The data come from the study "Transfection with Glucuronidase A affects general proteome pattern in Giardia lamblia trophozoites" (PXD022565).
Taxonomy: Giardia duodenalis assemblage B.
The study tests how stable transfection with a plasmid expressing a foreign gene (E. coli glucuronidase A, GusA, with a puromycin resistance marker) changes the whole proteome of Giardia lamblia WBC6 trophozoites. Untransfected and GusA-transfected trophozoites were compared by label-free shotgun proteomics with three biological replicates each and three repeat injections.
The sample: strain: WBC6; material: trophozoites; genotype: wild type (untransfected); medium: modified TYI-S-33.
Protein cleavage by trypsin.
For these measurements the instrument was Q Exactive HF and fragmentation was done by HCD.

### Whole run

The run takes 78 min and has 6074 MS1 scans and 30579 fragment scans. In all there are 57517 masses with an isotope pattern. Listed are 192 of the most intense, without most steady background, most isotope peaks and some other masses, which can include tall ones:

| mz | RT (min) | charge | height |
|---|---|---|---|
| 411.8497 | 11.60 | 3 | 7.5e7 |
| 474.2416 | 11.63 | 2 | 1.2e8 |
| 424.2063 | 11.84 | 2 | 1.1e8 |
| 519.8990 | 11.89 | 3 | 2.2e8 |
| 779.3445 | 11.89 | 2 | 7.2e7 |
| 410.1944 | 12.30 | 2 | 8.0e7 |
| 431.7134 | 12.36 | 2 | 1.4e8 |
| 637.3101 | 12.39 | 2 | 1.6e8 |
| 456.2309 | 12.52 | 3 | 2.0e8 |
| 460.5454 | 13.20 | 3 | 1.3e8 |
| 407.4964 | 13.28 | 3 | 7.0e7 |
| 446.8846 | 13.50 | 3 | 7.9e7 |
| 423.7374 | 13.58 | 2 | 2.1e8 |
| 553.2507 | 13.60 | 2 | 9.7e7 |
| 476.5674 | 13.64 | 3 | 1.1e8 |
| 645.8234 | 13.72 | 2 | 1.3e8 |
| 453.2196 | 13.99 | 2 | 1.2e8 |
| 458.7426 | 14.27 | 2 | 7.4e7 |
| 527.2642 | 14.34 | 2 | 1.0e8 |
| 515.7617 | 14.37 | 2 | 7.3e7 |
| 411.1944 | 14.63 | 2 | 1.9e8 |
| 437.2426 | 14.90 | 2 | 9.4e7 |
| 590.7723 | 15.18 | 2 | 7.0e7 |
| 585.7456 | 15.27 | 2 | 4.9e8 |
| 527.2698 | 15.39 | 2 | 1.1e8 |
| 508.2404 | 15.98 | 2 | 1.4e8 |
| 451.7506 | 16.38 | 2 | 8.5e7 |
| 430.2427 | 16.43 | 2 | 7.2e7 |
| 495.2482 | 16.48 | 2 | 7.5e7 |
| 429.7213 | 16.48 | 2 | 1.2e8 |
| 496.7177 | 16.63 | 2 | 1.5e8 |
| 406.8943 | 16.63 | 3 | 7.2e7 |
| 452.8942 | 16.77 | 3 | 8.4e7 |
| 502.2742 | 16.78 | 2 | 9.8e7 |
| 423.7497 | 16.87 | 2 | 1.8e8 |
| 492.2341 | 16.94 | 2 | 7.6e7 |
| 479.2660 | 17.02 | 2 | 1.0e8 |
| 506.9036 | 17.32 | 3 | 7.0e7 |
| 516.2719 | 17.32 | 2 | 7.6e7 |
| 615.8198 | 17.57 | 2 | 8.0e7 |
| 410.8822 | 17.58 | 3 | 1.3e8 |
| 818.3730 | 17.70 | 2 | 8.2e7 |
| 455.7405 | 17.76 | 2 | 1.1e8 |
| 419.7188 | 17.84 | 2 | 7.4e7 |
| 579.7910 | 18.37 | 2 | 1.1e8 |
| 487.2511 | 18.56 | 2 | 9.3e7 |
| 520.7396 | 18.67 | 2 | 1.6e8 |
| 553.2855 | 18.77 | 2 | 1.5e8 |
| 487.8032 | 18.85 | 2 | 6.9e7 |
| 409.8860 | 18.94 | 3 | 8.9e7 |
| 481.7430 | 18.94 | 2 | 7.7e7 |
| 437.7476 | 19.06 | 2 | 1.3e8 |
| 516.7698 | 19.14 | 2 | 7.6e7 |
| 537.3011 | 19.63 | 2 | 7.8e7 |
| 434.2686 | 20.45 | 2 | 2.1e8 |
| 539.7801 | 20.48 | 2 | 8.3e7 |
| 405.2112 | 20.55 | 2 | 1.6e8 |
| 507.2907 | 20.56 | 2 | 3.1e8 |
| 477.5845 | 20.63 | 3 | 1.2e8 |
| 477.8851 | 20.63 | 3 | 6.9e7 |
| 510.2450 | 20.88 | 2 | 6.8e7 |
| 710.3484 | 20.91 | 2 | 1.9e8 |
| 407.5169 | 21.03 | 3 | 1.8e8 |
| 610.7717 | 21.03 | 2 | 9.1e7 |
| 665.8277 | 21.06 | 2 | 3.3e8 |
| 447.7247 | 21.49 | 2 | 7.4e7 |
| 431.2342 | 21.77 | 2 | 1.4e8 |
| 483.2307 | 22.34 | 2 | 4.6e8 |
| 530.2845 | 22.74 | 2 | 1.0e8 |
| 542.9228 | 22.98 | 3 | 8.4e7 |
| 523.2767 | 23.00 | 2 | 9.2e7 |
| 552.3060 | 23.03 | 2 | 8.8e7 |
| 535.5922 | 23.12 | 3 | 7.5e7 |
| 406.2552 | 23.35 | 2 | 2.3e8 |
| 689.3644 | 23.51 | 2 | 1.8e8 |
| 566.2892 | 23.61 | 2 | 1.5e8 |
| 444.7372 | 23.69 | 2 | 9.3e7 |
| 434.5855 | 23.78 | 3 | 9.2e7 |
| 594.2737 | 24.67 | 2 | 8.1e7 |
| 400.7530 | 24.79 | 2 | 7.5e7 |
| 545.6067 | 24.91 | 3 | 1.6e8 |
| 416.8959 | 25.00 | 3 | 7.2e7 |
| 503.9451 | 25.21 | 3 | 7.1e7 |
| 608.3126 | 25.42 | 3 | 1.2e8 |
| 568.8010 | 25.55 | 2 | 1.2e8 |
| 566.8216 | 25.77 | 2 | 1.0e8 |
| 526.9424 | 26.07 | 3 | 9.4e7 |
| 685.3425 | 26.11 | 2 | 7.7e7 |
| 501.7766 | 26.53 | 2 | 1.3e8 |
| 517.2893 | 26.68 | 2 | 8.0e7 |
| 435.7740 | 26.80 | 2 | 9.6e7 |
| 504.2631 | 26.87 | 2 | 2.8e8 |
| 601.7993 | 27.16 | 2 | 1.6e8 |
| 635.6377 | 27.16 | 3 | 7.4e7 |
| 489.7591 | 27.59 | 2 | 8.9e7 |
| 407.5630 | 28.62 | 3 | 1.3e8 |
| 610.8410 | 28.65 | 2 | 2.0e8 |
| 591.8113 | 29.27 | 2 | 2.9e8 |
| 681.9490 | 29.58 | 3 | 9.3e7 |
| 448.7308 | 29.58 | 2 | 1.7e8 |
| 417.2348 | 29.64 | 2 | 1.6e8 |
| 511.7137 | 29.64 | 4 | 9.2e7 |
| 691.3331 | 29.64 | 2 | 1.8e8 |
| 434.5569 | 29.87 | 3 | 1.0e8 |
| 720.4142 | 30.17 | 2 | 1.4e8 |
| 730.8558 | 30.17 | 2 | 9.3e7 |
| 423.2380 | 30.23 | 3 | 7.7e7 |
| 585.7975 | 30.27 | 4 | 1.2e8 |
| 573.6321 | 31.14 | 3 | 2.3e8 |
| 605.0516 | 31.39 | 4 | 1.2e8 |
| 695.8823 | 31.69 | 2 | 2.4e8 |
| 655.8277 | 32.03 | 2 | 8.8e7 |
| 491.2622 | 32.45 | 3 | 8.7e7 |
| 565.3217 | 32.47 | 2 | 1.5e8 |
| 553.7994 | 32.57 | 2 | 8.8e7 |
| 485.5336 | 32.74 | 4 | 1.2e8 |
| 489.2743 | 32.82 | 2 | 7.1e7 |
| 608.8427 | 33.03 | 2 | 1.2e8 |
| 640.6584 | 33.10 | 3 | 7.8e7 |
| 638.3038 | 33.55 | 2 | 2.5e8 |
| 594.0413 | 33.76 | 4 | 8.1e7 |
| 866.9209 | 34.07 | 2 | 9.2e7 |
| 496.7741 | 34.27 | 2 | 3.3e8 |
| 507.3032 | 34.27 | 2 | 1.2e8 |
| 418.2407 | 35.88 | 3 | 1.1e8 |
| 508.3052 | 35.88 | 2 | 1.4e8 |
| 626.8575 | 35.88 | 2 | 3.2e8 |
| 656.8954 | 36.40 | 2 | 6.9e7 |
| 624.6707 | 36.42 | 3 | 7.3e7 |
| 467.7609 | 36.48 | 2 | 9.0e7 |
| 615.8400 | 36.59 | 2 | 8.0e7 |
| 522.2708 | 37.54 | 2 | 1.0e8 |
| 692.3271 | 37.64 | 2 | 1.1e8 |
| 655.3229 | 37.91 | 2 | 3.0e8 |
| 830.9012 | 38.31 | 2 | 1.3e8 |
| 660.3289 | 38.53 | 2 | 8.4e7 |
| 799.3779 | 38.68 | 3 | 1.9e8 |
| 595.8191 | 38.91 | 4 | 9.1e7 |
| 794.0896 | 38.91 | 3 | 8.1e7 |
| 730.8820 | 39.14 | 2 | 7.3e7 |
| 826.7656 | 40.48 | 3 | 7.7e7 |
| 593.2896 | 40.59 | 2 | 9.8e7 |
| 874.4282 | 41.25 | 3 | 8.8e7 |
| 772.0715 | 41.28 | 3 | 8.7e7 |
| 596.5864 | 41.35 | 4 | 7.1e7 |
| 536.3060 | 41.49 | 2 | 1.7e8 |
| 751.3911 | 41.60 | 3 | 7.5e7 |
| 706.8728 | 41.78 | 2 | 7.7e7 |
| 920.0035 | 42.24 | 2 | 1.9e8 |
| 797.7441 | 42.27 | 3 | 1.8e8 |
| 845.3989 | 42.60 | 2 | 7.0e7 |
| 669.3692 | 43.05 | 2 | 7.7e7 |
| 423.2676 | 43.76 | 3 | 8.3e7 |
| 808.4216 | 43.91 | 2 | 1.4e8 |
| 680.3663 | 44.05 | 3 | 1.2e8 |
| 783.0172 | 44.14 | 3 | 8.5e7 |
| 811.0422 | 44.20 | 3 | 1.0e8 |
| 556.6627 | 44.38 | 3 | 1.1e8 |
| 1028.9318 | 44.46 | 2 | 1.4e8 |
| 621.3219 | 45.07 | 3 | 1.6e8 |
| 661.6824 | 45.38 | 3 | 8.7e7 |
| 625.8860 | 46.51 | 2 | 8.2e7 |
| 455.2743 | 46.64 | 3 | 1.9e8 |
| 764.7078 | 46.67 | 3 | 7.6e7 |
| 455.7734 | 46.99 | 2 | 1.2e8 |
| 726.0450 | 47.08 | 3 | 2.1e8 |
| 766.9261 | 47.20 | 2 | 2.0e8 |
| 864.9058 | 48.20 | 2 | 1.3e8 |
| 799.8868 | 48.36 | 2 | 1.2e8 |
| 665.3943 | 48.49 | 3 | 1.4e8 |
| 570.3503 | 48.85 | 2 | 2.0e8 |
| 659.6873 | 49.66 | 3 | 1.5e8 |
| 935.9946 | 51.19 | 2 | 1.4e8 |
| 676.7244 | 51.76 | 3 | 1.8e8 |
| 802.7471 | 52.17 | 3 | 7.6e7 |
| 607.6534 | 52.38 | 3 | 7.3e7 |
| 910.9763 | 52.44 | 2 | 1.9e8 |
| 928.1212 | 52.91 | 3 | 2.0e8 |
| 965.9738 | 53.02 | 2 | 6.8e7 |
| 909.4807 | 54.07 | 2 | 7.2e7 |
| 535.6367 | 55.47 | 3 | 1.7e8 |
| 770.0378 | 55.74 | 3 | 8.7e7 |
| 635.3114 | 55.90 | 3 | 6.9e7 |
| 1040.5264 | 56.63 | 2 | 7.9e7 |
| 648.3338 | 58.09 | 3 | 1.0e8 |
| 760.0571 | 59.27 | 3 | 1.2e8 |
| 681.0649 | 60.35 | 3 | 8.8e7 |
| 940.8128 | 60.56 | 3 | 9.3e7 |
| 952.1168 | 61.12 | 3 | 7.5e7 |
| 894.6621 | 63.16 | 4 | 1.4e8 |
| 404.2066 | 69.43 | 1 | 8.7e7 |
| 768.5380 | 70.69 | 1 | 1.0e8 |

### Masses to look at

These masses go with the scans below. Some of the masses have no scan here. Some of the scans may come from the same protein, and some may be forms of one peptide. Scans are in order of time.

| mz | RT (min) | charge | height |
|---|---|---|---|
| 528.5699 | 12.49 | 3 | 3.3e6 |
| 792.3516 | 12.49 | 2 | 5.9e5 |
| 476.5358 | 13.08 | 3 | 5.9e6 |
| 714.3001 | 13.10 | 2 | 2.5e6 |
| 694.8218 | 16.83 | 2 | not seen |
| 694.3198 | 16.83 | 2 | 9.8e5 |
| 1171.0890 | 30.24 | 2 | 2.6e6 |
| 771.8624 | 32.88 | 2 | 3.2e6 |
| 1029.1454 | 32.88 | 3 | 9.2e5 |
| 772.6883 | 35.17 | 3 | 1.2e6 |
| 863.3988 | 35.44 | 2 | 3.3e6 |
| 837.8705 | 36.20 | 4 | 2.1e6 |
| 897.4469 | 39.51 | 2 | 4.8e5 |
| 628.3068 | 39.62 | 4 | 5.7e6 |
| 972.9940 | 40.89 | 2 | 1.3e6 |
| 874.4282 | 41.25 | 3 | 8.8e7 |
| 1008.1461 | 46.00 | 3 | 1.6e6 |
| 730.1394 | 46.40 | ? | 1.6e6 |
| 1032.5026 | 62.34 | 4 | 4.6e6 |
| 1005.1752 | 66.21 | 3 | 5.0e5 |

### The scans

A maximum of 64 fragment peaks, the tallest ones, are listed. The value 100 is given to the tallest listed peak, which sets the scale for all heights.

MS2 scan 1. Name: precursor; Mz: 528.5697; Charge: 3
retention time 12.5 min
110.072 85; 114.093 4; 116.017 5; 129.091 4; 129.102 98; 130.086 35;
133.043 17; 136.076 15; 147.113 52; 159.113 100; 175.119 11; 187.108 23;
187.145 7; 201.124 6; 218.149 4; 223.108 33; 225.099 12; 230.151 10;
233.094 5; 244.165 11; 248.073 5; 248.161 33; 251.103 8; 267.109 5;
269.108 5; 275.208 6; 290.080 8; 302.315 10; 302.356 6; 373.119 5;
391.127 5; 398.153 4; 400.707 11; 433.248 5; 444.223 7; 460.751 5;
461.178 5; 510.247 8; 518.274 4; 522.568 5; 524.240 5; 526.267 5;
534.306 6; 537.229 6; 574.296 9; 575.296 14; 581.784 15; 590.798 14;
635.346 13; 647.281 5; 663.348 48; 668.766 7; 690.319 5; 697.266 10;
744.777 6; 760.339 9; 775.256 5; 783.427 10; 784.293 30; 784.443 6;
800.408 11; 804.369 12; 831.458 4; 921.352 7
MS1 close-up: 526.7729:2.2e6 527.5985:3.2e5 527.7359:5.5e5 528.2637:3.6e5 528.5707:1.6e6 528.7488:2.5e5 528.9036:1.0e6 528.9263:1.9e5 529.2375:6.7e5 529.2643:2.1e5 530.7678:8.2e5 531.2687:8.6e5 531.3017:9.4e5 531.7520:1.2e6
Candidate: RLYTEHSC[Carbamidomethyl]C[Carbamidomethyl]ETK
Assignment confidence: 99%
Protein: Uncharacterized protein (QR46_1929, A0A132NVE8)
Ions assigned: 110.072 (imm(H)), 129.102 (y1-H2O), 130.086 (y1-NH3), 133.043 (imm(C(cam))), 136.076 (imm(Y)), 147.113 (y1), 225.099 (int. HS), 230.151 (y2-H2O), 248.161 (y2), 267.109 (int. EH), 290.080 (int. C[Carbamidomethyl]E), 373.119 (int. C[Carbamidomethyl]ET-H2O), 391.127 (int. C[Carbamidomethyl]ET), 400.707 (b6++), 433.248 (b3), 444.223 (b7++), 461.178 (y7++), 522.568 (p-H2O+++), 524.240 (b8++), 534.306 (b4), 537.229 (y4), 663.348 (b5), 668.766 (b10++), 697.266 (y5), 784.293 (y6), 800.408 (b6), 921.352 (y7)

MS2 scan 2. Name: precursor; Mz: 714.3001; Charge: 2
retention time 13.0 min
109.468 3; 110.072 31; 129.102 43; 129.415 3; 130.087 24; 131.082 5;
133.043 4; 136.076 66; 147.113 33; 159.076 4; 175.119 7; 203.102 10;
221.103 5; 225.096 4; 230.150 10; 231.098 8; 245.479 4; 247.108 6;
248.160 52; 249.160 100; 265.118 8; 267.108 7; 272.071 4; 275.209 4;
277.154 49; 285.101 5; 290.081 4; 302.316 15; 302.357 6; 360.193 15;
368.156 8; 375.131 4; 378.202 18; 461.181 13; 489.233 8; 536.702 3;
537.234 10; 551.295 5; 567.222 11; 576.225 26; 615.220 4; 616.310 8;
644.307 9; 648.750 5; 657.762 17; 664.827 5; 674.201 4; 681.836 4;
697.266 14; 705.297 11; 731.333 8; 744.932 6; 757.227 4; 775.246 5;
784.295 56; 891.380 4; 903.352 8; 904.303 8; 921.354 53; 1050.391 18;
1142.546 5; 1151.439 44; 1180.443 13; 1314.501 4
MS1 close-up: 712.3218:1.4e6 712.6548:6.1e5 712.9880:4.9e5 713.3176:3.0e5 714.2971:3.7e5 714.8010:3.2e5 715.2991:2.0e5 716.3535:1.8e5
Relative to scan 1, this peptide measures about 156.10 Da lighter. Recurring here: that scan's y1, y2, y4, y5, y6, y7 and y7++. Shifted by that mass: that scan's b3 to 277.154 (b2 here), b4 to 378.202 (b3 here), b6 to 644.307 (b5 here).
Candidate: LYTEHSC[Carbamidomethyl]C[Carbamidomethyl]ETK
Assignment confidence: 99%
Protein: Uncharacterized protein (QR46_1929, A0A132NVE8)
Ions assigned: 110.072 (imm(H)), 129.102 (y1-H2O), 130.087 (y1-NH3), 133.043 (imm(C(cam))), 136.076 (imm(Y)), 147.113 (y1), 203.102 (int. TE-CO), 225.096 (int. HS), 230.150 (y2-H2O), 231.098 (int. TE), 247.108 (int. YT-H2O), 248.160 (y2), 249.160 (a2), 265.118 (int. YT), 267.108 (int. EH), 272.071 (int. C[Carbamidomethyl]E-H2O), 277.154 (b2), 290.081 (int. C[Carbamidomethyl]E), 360.193 (b3-H2O), 368.156 (int. TEH), 378.202 (b3), 461.181 (y7++), 489.233 (b4-H2O), 537.234 (y4), 567.222 (y9-H2O++), 576.225 (y9++), 616.310 (a5), 644.307 (b5), 648.750 (y10-H2O++), 657.762 (y10++), 697.266 (y5), 705.297 (p-H2O++), 731.333 (b6), 784.295 (y6), 903.352 (y7-H2O), 921.354 (y7), 1050.391 (y8), 1151.439 (y9), 1180.443 (b9), 1314.501 (y10)

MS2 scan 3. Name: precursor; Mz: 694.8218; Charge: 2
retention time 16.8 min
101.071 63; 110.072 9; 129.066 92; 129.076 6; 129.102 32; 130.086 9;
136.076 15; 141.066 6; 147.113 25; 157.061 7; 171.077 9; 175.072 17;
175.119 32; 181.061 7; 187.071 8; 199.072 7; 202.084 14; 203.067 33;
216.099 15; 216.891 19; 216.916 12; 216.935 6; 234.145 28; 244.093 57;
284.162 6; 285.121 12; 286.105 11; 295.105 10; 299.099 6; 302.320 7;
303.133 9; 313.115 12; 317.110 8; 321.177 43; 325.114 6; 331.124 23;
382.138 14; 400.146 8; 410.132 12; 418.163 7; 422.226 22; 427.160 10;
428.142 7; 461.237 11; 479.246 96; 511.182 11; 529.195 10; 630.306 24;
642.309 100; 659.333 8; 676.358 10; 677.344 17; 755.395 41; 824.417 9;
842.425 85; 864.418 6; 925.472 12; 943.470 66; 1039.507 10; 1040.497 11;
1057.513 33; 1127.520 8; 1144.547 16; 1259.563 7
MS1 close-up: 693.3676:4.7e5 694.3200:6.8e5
Candidate: GADSNTSLYGTSSK picked at isotope +1
Assignment confidence: 99%
Ions assigned: 101.071 (a2), 129.066 (b2), 129.102 (y1-H2O), 130.086 (y1-NH3), 136.076 (imm(Y)), 147.113 (y1), 157.061 (int. SS-H2O), 175.072 (int. SS), 187.071 (int. AD), 202.084 (int. SN), 203.067 (int. DS), 216.099 (a3), 234.145 (y2), 244.093 (b3), 299.099 (int. DSN-H2O), 313.115 (b4-H2O), 317.110 (int. DSN), 321.177 (y3), 331.124 (b4), 422.226 (y4), 427.160 (b5-H2O), 428.142 (b5-NH3), 461.237 (y5-H2O), 479.246 (y5), 642.309 (y6), 755.395 (y7), 824.417 (y8-H2O), 842.425 (y8), 943.470 (y9), 1039.507 (y10-H2O), 1040.497 (y10-NH3), 1057.513 (y10), 1127.520 (y11-NH3), 1144.547 (y11), 1259.563 (y12)

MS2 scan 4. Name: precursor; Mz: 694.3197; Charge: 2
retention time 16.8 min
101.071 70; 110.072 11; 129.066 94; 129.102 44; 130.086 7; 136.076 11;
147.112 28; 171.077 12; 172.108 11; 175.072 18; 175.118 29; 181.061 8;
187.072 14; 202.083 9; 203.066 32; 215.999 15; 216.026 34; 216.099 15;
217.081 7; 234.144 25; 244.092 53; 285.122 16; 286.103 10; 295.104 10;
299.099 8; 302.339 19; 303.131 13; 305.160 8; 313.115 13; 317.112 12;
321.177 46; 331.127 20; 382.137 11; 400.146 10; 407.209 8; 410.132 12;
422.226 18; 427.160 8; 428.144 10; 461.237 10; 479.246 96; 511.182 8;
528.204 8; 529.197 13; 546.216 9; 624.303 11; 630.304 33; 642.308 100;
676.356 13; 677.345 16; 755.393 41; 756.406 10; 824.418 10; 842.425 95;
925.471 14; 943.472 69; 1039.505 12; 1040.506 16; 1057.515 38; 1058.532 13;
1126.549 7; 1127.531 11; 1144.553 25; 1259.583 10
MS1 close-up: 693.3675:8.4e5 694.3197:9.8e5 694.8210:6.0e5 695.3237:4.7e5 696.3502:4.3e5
Candidate: GADSNTSLYGTSSK
Assignment confidence: 99%
Ions assigned: 101.071 (a2), 129.066 (b2), 129.102 (y1-H2O), 130.086 (y1-NH3), 136.076 (imm(Y)), 147.112 (y1), 175.072 (int. SS), 187.072 (int. AD), 202.083 (int. SN), 203.066 (int. DS), 216.099 (a3), 234.144 (y2), 244.092 (b3), 299.099 (int. DSN-H2O), 303.131 (a4), 313.115 (b4-H2O), 317.112 (int. DSN), 321.177 (y3), 331.127 (b4), 422.226 (y4), 427.160 (b5-H2O), 428.144 (b5-NH3), 461.237 (y5-H2O), 479.246 (y5), 528.204 (b6-H2O), 546.216 (b6), 624.303 (y6-H2O), 642.308 (y6), 755.393 (y7), 824.418 (y8-H2O), 842.425 (y8), 925.471 (y9-H2O), 943.472 (y9), 1039.505 (y10-H2O), 1057.515 (y10), 1126.549 (y11-H2O), 1127.531 (y11-NH3), 1144.553 (y11), 1259.583 (y12)

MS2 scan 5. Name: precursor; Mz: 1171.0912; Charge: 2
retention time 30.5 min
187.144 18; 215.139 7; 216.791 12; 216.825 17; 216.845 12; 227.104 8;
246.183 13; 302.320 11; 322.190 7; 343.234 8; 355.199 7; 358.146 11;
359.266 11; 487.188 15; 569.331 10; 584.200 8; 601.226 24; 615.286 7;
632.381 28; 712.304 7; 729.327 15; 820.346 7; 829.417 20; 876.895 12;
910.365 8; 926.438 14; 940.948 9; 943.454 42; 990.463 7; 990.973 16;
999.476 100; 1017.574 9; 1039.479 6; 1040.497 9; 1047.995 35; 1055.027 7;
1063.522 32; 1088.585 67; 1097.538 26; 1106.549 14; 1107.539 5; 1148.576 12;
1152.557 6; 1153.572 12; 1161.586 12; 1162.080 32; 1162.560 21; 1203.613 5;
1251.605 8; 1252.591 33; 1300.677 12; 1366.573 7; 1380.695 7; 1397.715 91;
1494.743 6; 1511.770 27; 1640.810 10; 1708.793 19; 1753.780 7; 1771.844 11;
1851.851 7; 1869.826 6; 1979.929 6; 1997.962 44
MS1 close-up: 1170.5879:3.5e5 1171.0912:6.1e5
Candidate: no peptide assigned

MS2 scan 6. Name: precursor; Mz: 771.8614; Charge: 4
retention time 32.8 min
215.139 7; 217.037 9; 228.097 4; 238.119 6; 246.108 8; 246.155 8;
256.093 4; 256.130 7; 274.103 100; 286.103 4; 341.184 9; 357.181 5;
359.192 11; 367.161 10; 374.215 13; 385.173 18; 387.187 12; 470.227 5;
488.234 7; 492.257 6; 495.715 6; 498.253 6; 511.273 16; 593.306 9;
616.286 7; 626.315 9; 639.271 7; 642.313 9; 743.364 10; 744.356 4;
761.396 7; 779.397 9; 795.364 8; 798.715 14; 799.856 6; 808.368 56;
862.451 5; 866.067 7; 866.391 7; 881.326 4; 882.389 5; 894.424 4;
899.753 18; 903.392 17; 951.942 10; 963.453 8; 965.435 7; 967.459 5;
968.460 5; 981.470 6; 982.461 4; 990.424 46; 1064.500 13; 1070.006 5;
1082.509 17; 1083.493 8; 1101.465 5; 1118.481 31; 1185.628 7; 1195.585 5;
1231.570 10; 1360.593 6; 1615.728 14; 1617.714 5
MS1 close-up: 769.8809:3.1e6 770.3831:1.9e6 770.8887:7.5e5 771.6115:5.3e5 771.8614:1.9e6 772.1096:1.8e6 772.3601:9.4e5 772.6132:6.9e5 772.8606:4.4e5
Candidate: SDALTSDPASHVSTVPGTELQSC[Carbamidomethyl]TMHQAR picked at isotope +1
Assignment confidence: 99%
Ions assigned: 215.139 (int. LT), 238.119 (int. PAS-H2O), 246.108 (a3), 246.155 (y2), 256.093 (b3-H2O), 256.130 (int. PAS), 274.103 (b3), 359.192 (a4), 374.215 (y3), 385.173 (int. PGTE), 387.187 (b4), 470.227 (b5-H2O), 488.234 (b5), 492.257 (int. PASHV), 495.715 (y8++), 498.253 (int. PGTEL), 511.273 (y4), 616.286 (y10++), 626.315 (int. PGTELQ), 642.313 (y5), 743.364 (y6), 798.715 (y22+++), 799.856 (y14-NH3++), 808.368 (y14++), 866.067 (y24+++), 899.753 (y25+++), 903.392 (y7), 951.942 (y17++), 990.424 (y8), 1070.006 (y19++), 1082.509 (b22-NH3++), 1101.465 (y9-NH3), 1118.481 (y9), 1231.570 (y10), 1615.728 (y14)

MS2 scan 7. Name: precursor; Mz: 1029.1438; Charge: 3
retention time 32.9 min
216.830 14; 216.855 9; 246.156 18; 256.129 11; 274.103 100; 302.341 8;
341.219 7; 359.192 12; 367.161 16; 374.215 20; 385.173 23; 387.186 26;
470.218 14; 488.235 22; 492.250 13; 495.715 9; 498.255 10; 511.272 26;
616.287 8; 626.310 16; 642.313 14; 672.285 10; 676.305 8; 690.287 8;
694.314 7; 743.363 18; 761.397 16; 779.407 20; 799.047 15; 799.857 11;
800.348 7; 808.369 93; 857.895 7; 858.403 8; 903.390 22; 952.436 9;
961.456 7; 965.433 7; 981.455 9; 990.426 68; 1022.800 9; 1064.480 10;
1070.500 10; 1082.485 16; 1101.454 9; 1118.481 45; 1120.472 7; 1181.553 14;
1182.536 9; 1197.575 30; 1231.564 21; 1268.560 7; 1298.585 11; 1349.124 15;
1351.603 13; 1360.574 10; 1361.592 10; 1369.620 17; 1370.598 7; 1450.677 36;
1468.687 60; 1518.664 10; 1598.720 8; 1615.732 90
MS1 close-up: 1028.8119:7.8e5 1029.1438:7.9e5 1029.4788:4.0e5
Candidate: SDALTSDPASHVSTVPGTELQSC[Carbamidomethyl]TMHQAR picked at isotope +2
Assignment confidence: 99%
Ions assigned: 246.156 (y2), 256.129 (int. PAS), 274.103 (b3), 359.192 (a4), 374.215 (y3), 385.173 (int. PGTE), 387.186 (b4), 470.218 (b5-H2O), 488.235 (b5), 495.715 (y8++), 498.255 (int. PGTEL), 511.272 (y4), 616.287 (y10++), 626.310 (int. PGTELQ), 642.313 (y5), 672.285 (b7-H2O), 676.305 (b14-H2O++), 690.287 (b7), 743.363 (y6), 799.857 (y14-NH3++), 808.369 (y14++), 857.895 (y15++), 858.403 (y15++ isotope), 903.390 (y7), 990.426 (y8), 1022.800 (p-NH3+++), 1082.485 (b11), 1101.454 (y9-NH3), 1118.481 (y9), 1181.553 (b12), 1197.575 (y22++), 1231.564 (y10), 1268.560 (b13), 1298.585 (y24++), 1349.124 (y25++), 1351.603 (b14-H2O), 1369.620 (b14), 1450.677 (b15-H2O), 1468.687 (b15), 1518.664 (y13), 1615.732 (y14)

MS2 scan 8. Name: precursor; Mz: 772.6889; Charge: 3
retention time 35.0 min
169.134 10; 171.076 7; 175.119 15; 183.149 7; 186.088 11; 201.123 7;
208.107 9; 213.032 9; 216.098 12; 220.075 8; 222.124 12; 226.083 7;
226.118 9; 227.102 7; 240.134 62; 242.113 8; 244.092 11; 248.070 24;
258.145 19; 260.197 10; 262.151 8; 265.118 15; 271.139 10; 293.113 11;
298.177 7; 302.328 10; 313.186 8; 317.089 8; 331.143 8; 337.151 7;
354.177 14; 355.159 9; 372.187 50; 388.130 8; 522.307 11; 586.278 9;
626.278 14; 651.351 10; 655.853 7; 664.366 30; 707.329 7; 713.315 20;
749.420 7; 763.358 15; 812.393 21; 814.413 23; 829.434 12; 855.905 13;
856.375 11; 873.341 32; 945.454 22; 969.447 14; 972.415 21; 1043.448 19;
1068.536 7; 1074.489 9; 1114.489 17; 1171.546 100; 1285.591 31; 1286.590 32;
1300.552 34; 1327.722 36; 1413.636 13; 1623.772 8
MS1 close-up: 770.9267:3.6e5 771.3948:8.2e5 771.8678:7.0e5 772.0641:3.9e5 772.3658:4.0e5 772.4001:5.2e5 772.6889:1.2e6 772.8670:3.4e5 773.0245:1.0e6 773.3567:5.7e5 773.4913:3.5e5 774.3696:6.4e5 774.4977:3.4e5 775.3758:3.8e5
Candidate: SC[Carbamidomethyl]SATVSPILGEAAVC[Carbamidomethyl]SPC[Carbamidomethyl]GHR
Assignment confidence: 99%
Ions assigned: 175.119 (y1), 220.075 (a2), 248.070 (b2), 265.118 (y4++), 298.177 (int. SPI), 317.089 (b3-H2O), 331.143 (int. AVC[Carbamidomethyl]), 388.130 (b4-H2O), 626.278 (y5), 707.329 (y13++), 713.315 (y6), 812.393 (y15++), 855.905 (y16++), 873.341 (y7), 972.415 (y8), 1043.448 (y9), 1114.489 (y10), 1300.552 (y12), 1413.636 (y13), 1623.772 (y15)

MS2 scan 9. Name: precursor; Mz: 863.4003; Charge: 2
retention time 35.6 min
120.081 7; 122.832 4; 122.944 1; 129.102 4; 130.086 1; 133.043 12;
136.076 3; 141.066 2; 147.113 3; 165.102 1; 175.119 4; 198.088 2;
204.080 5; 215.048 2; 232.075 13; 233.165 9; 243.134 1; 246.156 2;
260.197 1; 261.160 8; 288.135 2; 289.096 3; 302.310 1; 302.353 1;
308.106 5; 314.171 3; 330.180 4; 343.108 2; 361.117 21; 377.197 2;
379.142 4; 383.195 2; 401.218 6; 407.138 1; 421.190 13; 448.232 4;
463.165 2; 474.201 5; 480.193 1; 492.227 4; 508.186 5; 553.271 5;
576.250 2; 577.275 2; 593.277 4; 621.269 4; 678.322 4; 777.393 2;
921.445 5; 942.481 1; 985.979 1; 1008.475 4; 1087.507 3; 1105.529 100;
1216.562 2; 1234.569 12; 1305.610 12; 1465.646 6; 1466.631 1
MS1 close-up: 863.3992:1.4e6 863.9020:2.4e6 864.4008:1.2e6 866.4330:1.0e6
Candidate: LFC[Carbamidomethyl]AEPSGSVTEAMAR
Assignment confidence: 99%
Ions assigned: 120.081 (imm(F)), 133.043 (imm(C(cam))), 175.119 (y1), 204.080 (int. C[Carbamidomethyl]A-CO), 232.075 (int. C[Carbamidomethyl]A), 233.165 (a2), 246.156 (y2), 261.160 (b2), 308.106 (int. FC[Carbamidomethyl]), 343.108 (int. C[Carbamidomethyl]AE-H2O), 361.117 (int. C[Carbamidomethyl]AE), 377.197 (y3), 379.142 (int. FC[Carbamidomethyl]A), 421.190 (b3), 448.232 (y4), 492.227 (b4), 508.186 (int. FC[Carbamidomethyl]AE), 553.271 (y11++), 577.275 (y5), 593.277 (a5), 621.269 (b5), 678.322 (y6), 777.393 (y7), 921.445 (y9), 1008.475 (y10), 1105.529 (y11), 1216.562 (y12-H2O), 1234.569 (y12), 1305.610 (y13), 1465.646 (y14)

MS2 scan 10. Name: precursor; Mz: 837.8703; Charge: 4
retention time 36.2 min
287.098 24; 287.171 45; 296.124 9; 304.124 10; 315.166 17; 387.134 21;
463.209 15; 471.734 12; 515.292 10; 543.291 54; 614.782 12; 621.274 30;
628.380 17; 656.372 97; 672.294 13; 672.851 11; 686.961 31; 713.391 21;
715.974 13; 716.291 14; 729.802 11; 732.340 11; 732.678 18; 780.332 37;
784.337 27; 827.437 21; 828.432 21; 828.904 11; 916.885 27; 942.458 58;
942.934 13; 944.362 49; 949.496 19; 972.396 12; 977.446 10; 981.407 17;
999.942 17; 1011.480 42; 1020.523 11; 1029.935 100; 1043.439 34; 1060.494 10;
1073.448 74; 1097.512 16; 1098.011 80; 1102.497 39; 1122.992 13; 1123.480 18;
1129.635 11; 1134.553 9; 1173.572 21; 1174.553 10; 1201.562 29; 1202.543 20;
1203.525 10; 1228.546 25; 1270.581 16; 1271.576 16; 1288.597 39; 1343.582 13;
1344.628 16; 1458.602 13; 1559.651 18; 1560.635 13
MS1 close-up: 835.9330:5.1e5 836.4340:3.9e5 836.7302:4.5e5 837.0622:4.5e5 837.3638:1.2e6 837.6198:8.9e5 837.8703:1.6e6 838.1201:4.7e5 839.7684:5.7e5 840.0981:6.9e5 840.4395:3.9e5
Candidate: RDGTLIGNDC[Carbamidomethyl]VSPEC[Carbamidomethyl]LTDDGKVC[Carbamidomethyl]YGTGAC[Carbamidomethyl]R picked at isotope +2
Assignment confidence: 99%
Ions assigned: 287.098 (int. GND), 387.134 (int. PEC[Carbamidomethyl]), 463.209 (y4), 471.734 (b9++), 515.292 (a5), 543.291 (b5), 614.782 (y11++), 621.274 (y6), 628.380 (a6), 656.372 (b6), 672.294 (y12++), 686.961 (y18+++), 713.391 (b7), 715.974 (y19+++), 716.291 (int. PEC[Carbamidomethyl]LTD), 729.802 (y13++), 780.332 (y14++), 784.337 (y7), 827.437 (b8), 916.885 (y16++), 942.458 (b9), 944.362 (y8), 972.396 (y17-H2O++), 981.407 (y17++), 1029.935 (y18++), 1043.439 (y9), 1073.448 (y19++), 1102.497 (b10), 1122.992 (y20++), 1173.572 (a11), 1201.562 (b11), 1228.546 (y11), 1270.581 (b12-H2O), 1271.576 (b12-NH3), 1288.597 (b12), 1343.582 (y12), 1458.602 (y13), 1559.651 (y14)

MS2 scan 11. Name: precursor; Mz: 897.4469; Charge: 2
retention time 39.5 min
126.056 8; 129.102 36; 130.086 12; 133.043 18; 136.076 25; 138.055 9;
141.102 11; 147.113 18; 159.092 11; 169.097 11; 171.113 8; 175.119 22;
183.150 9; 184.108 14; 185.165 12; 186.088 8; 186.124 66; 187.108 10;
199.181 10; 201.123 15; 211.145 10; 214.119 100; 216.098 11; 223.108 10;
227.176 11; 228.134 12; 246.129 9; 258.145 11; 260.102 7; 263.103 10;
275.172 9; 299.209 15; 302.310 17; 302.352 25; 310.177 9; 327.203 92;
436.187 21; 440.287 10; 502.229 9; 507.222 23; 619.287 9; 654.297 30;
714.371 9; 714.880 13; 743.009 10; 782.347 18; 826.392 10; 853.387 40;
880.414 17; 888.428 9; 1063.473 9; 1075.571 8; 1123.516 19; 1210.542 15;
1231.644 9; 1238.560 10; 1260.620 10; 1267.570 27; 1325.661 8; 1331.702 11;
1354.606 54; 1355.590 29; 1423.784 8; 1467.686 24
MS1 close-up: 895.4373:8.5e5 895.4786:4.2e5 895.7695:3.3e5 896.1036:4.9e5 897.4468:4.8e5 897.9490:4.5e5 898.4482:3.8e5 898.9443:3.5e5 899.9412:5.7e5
Candidate: NVLLSGSGNVAQFAC[Carbamidomethyl]EK
Assignment confidence: 99%
Ions assigned: 129.102 (y1-H2O), 130.086 (y1-NH3), 133.043 (imm(C(cam))), 147.113 (y1), 171.113 (int. VA), 186.124 (a2), 199.181 (int. LL-CO), 201.123 (int. LS), 214.119 (b2), 227.176 (int. LL), 258.145 (y2-H2O), 299.209 (a3), 310.177 (b3-NH3), 327.203 (b3), 436.187 (y3), 440.287 (b4), 507.222 (y4), 654.297 (y5), 782.347 (y6), 853.387 (y7), 1123.516 (y10), 1210.542 (y11), 1267.570 (y12), 1354.606 (y13), 1467.686 (y14)

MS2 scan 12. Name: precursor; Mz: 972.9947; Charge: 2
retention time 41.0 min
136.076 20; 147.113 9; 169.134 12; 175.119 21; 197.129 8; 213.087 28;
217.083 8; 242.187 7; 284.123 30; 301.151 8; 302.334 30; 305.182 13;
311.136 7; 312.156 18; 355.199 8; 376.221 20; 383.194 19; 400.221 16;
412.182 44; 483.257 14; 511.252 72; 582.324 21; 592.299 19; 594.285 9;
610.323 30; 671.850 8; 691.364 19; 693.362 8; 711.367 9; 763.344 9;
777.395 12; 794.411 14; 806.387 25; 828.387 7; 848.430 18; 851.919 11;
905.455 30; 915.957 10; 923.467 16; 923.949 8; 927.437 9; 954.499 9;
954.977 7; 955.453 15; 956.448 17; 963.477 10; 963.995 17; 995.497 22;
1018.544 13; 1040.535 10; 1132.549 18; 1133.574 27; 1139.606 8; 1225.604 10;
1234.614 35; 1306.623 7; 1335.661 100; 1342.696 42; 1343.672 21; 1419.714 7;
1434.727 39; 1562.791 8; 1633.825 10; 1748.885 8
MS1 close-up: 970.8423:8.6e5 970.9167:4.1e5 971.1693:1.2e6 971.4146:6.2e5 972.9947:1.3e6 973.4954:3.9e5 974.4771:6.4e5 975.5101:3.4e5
Candidate: VPDAQVTTDIVDVTDASAK
Assignment confidence: 99%
Ions assigned: 147.113 (y1), 169.134 (a2), 197.129 (b2), 213.087 (int. PD), 217.083 (int. TD), 284.123 (int. PDA), 305.182 (y3), 312.156 (b3), 355.199 (a4), 376.221 (y4), 383.194 (b4), 400.221 (int. AQVT), 412.182 (int. PDAQ), 483.257 (a5), 511.252 (b5), 582.324 (a6), 592.299 (y6), 610.323 (b6), 691.364 (y7), 693.362 (b7-H2O), 711.367 (b7), 794.411 (b8-H2O), 806.387 (y8), 905.455 (y9), 923.467 (y18++), 927.437 (b9), 963.995 (p-H2O++), 1018.544 (y10), 1040.535 (b10), 1133.574 (y11), 1139.606 (b11), 1234.614 (y12), 1335.661 (y13), 1434.727 (y14), 1562.791 (y15), 1633.825 (y16), 1748.885 (y17)

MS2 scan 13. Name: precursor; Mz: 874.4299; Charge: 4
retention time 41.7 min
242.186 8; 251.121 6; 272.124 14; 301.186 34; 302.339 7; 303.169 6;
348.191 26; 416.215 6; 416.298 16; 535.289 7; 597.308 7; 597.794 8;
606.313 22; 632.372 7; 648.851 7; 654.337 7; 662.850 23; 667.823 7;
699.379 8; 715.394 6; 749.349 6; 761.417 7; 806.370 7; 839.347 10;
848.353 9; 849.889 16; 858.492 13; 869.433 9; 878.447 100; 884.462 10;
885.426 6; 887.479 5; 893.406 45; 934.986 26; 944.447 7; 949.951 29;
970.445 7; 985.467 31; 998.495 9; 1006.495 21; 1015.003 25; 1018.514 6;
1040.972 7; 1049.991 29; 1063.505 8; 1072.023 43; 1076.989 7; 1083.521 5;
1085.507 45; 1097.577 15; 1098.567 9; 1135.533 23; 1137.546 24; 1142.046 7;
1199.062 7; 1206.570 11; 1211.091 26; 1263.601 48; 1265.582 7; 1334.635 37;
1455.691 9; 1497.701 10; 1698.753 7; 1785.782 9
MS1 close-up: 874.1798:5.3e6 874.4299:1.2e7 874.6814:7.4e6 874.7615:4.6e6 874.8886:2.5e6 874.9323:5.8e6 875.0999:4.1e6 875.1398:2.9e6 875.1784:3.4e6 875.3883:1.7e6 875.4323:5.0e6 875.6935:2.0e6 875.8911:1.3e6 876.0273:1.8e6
Candidate: LKGGAGSQGQGGVNIAEALSSNYAGAEMNETDLKR picked at isotope +1
Assignment confidence: 99%
Ions assigned: 242.186 (b2), 272.124 (int. AEA), 416.298 (y3), 597.308 (b14-H2O++), 597.794 (b14-NH3++), 606.313 (b14++), 632.372 (y5), 654.337 (b15-NH3++), 662.850 (b15++), 667.823 (y12++), 699.379 (b8), 749.349 (y13++), 761.417 (y6), 806.370 (y14++), 849.889 (y15++), 884.462 (b10), 893.406 (y16++), 949.951 (y17++), 985.467 (y18++), 998.495 (b12), 1006.495 (y8), 1040.972 (y19-H2O++), 1049.991 (y19++), 1072.023 (b23-NH3++), 1076.989 (y20-NH3++), 1085.507 (y20++), 1097.577 (b13), 1135.533 (y9), 1142.046 (y21++), 1199.062 (y22++), 1206.570 (y10), 1263.601 (y11), 1334.635 (y12), 1497.701 (y13), 1698.753 (y15), 1785.782 (y16)

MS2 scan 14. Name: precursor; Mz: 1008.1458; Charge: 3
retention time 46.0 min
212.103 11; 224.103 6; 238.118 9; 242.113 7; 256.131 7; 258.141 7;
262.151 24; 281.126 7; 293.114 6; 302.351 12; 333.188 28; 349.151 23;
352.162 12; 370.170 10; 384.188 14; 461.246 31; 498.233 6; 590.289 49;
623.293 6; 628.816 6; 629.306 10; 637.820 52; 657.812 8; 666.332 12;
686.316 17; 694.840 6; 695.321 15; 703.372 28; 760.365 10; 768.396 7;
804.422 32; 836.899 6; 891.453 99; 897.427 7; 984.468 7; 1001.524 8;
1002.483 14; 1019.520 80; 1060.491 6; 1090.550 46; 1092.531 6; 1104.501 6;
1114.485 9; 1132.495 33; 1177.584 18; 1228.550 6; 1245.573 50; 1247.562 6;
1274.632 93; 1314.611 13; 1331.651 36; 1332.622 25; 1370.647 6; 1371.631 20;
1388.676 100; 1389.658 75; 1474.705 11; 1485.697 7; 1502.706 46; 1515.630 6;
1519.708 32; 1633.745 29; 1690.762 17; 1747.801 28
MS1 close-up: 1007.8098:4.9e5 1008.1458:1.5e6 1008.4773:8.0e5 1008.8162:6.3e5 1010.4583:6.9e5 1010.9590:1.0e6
Candidate: NAYESTDHTLLSGLMGGPSAQSTLEQASR picked at isotope +1
Assignment confidence: 99%
Ions assigned: 212.103 (int. GGP), 224.103 (int. GPS-H2O), 238.118 (int. PSA-H2O), 242.113 (int. GPS), 256.131 (int. PSA), 262.151 (y2), 293.114 (int. YE), 333.188 (y3), 349.151 (b3), 384.188 (int. PSAQ), 461.246 (y4), 590.289 (y5), 623.293 (b11++), 628.816 (y12-H2O++), 629.306 (y12-NH3++), 637.820 (y12++), 657.812 (b12-H2O++), 666.332 (y13++), 686.316 (b13-H2O++), 694.840 (y14++), 695.321 (b13++), 703.372 (y6), 760.365 (y15++), 804.422 (y7), 836.899 (b16-H2O++), 891.453 (y8), 1002.483 (y9-NH3), 1019.520 (y9), 1090.550 (y10), 1104.501 (a10), 1114.485 (b10-H2O), 1132.495 (b10), 1177.584 (y11), 1228.550 (b11-NH3), 1245.573 (b11), 1274.632 (y12), 1314.611 (b12-H2O), 1331.651 (y13), 1332.622 (b12), 1370.647 (y14-H2O), 1371.631 (b13-H2O), 1388.676 (y14), 1485.697 (b14-NH3), 1502.706 (b14), 1519.708 (y15), 1633.745 (b15), 1690.762 (b16), 1747.801 (b17)

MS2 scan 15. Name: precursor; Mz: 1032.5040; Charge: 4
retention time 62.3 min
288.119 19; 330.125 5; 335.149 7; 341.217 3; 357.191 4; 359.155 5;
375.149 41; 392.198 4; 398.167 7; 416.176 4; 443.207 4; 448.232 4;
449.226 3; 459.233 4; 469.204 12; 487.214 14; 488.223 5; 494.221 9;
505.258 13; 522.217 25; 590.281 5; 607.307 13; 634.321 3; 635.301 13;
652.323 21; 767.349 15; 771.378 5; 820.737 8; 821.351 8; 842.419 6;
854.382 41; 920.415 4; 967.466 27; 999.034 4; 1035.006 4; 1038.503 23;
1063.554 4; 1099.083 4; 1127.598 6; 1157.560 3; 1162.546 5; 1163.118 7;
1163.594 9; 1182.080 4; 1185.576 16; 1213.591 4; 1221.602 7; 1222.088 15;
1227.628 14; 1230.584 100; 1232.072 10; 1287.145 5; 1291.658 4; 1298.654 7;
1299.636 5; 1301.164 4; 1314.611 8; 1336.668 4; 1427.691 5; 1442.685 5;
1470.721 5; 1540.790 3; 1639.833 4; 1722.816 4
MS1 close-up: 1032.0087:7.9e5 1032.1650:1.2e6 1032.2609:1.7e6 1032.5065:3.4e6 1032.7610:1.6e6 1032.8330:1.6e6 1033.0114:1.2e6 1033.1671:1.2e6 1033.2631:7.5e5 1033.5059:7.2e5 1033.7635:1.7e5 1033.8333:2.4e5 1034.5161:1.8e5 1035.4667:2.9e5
Candidate: TDAAGAPLPALTHC[Carbamidomethyl]DLRPAN[Deamidated]VLLDEAGAEFAISDFGLC[Carbamidomethyl]R picked at isotope +1
Assignment confidence: 50%
Also possible: TDAAGAPLPALTHC[Carbamidomethyl]DLRPANVLLDEAGAEFAISDFGLC[Carbamidomethyl]R picked at isotope +2 - 40%
Either deamidation, or the instrument picked a heavier isotope.
Ions assigned for the leading candidate: 288.119 (b3), 335.149 (y2), 359.155 (b4), 398.167 (b5-H2O), 416.176 (b5), 448.232 (y3), 469.204 (b6-H2O), 487.214 (b6), 488.223 (y4-NH3), 505.258 (y4), 635.301 (y5-NH3), 652.323 (y5), 767.349 (y6), 854.382 (y7), 967.466 (y8), 1038.503 (y9), 1185.576 (y10), 1314.611 (y11)

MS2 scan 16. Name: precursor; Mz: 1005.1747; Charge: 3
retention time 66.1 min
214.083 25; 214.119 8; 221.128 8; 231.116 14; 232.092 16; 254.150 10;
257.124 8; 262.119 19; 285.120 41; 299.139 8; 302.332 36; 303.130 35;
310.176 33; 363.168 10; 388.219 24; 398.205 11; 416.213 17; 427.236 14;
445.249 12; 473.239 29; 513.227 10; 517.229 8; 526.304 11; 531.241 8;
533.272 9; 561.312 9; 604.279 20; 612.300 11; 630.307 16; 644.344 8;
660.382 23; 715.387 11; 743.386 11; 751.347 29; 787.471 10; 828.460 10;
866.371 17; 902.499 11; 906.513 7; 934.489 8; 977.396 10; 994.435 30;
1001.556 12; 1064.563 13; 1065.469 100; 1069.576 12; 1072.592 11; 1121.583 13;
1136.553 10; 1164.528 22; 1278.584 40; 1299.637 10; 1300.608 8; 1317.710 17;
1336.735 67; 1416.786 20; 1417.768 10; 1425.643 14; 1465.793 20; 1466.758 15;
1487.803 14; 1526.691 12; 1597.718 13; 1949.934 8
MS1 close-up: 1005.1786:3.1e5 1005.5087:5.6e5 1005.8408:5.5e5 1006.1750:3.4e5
Candidate: SGSAIDVLLAHGPVVATFNVAQDFMYYK
Assignment confidence: 99%
Ions assigned: 214.083 (b3-H2O), 214.119 (int. NV), 232.092 (b3), 254.150 (int. GPV), 262.119 (int. FN), 285.120 (b4-H2O), 303.130 (b4), 310.176 (y2), 363.168 (int. TFN), 388.219 (a5), 398.205 (b5-H2O), 416.213 (b5), 473.239 (y3), 513.227 (b6-H2O), 531.241 (b6), 604.279 (y4), 612.300 (b7-H2O), 630.307 (b7), 743.386 (b8), 751.347 (y5), 866.371 (y6), 977.396 (y7-NH3), 994.435 (y7), 1001.556 (b21-H2O++), 1064.563 (b11), 1065.469 (y8), 1121.583 (b12), 1164.528 (y9), 1278.584 (y10), 1299.637 (y23++), 1317.710 (b14), 1416.786 (b15), 1425.643 (y11), 1487.803 (b16), 1526.691 (y12), 1597.718 (y13), 1949.934 (y17)

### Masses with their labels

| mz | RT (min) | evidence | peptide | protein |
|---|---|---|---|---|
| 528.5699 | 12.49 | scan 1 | RLYTEHSC[Carbamidomethyl]C[Carbamidomethyl]ETK | Uncharacterized protein (A0A132NVE8) |
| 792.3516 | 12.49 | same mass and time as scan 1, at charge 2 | RLYTEHSC[Carbamidomethyl]C[Carbamidomethyl]ETK | Uncharacterized protein (A0A132NVE8) |
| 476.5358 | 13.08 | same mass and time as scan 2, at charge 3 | LYTEHSC[Carbamidomethyl]C[Carbamidomethyl]ETK | Uncharacterized protein (A0A132NVE8) |
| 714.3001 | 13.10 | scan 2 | LYTEHSC[Carbamidomethyl]C[Carbamidomethyl]ETK | Uncharacterized protein (A0A132NVE8) |
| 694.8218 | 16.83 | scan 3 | GADSNTSLYGTSSK picked at isotope +1 | - |
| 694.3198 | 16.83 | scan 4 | GADSNTSLYGTSSK | - |
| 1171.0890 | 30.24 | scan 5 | unknown | - |
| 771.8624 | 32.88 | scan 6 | SDALTSDPASHVSTVPGTELQSC[Carbamidomethyl]TMHQAR picked at isotope +1 | - |
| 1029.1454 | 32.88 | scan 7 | SDALTSDPASHVSTVPGTELQSC[Carbamidomethyl]TMHQAR picked at isotope +2 | - |
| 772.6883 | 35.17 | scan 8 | SC[Carbamidomethyl]SATVSPILGEAAVC[Carbamidomethyl]SPC[Carbamidomethyl]GHR | - |
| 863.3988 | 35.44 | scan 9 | LFC[Carbamidomethyl]AEPSGSVTEAMAR | - |
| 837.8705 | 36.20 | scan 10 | RDGTLIGNDC[Carbamidomethyl]VSPEC[Carbamidomethyl]LTDDGKVC[Carbamidomethyl]YGTGAC[Carbamidomethyl]R picked at isotope +2 | - |
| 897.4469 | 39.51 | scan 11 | NVLLSGSGNVAQFAC[Carbamidomethyl]EK | - |
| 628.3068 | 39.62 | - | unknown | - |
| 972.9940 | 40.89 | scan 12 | VPDAQVTTDIVDVTDASAK | - |
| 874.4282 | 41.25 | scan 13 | LKGGAGSQGQGGVNIAEALSSNYAGAEMNETDLKR picked at isotope +1 | - |
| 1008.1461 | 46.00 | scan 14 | NAYESTDHTLLSGLMGGPSAQSTLEQASR picked at isotope +1 | - |
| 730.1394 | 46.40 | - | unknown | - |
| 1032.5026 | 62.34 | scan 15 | TDAAGAPLPALTHC[Carbamidomethyl]DLRPAN[Deamidated]VLLDEAGAEFAISDFGLC[Carbamidomethyl]R picked at isotope +1 (uncertain) | - |
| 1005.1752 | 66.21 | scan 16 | SGSAIDVLLAHGPVVATFNVAQDFMYYK | - |

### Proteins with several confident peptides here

- Scans 1 and 2: 2 peptides of Uncharacterized protein (QR46_1929, A0A132NVE8). These scans cover residues 105-116 of its 352 residues.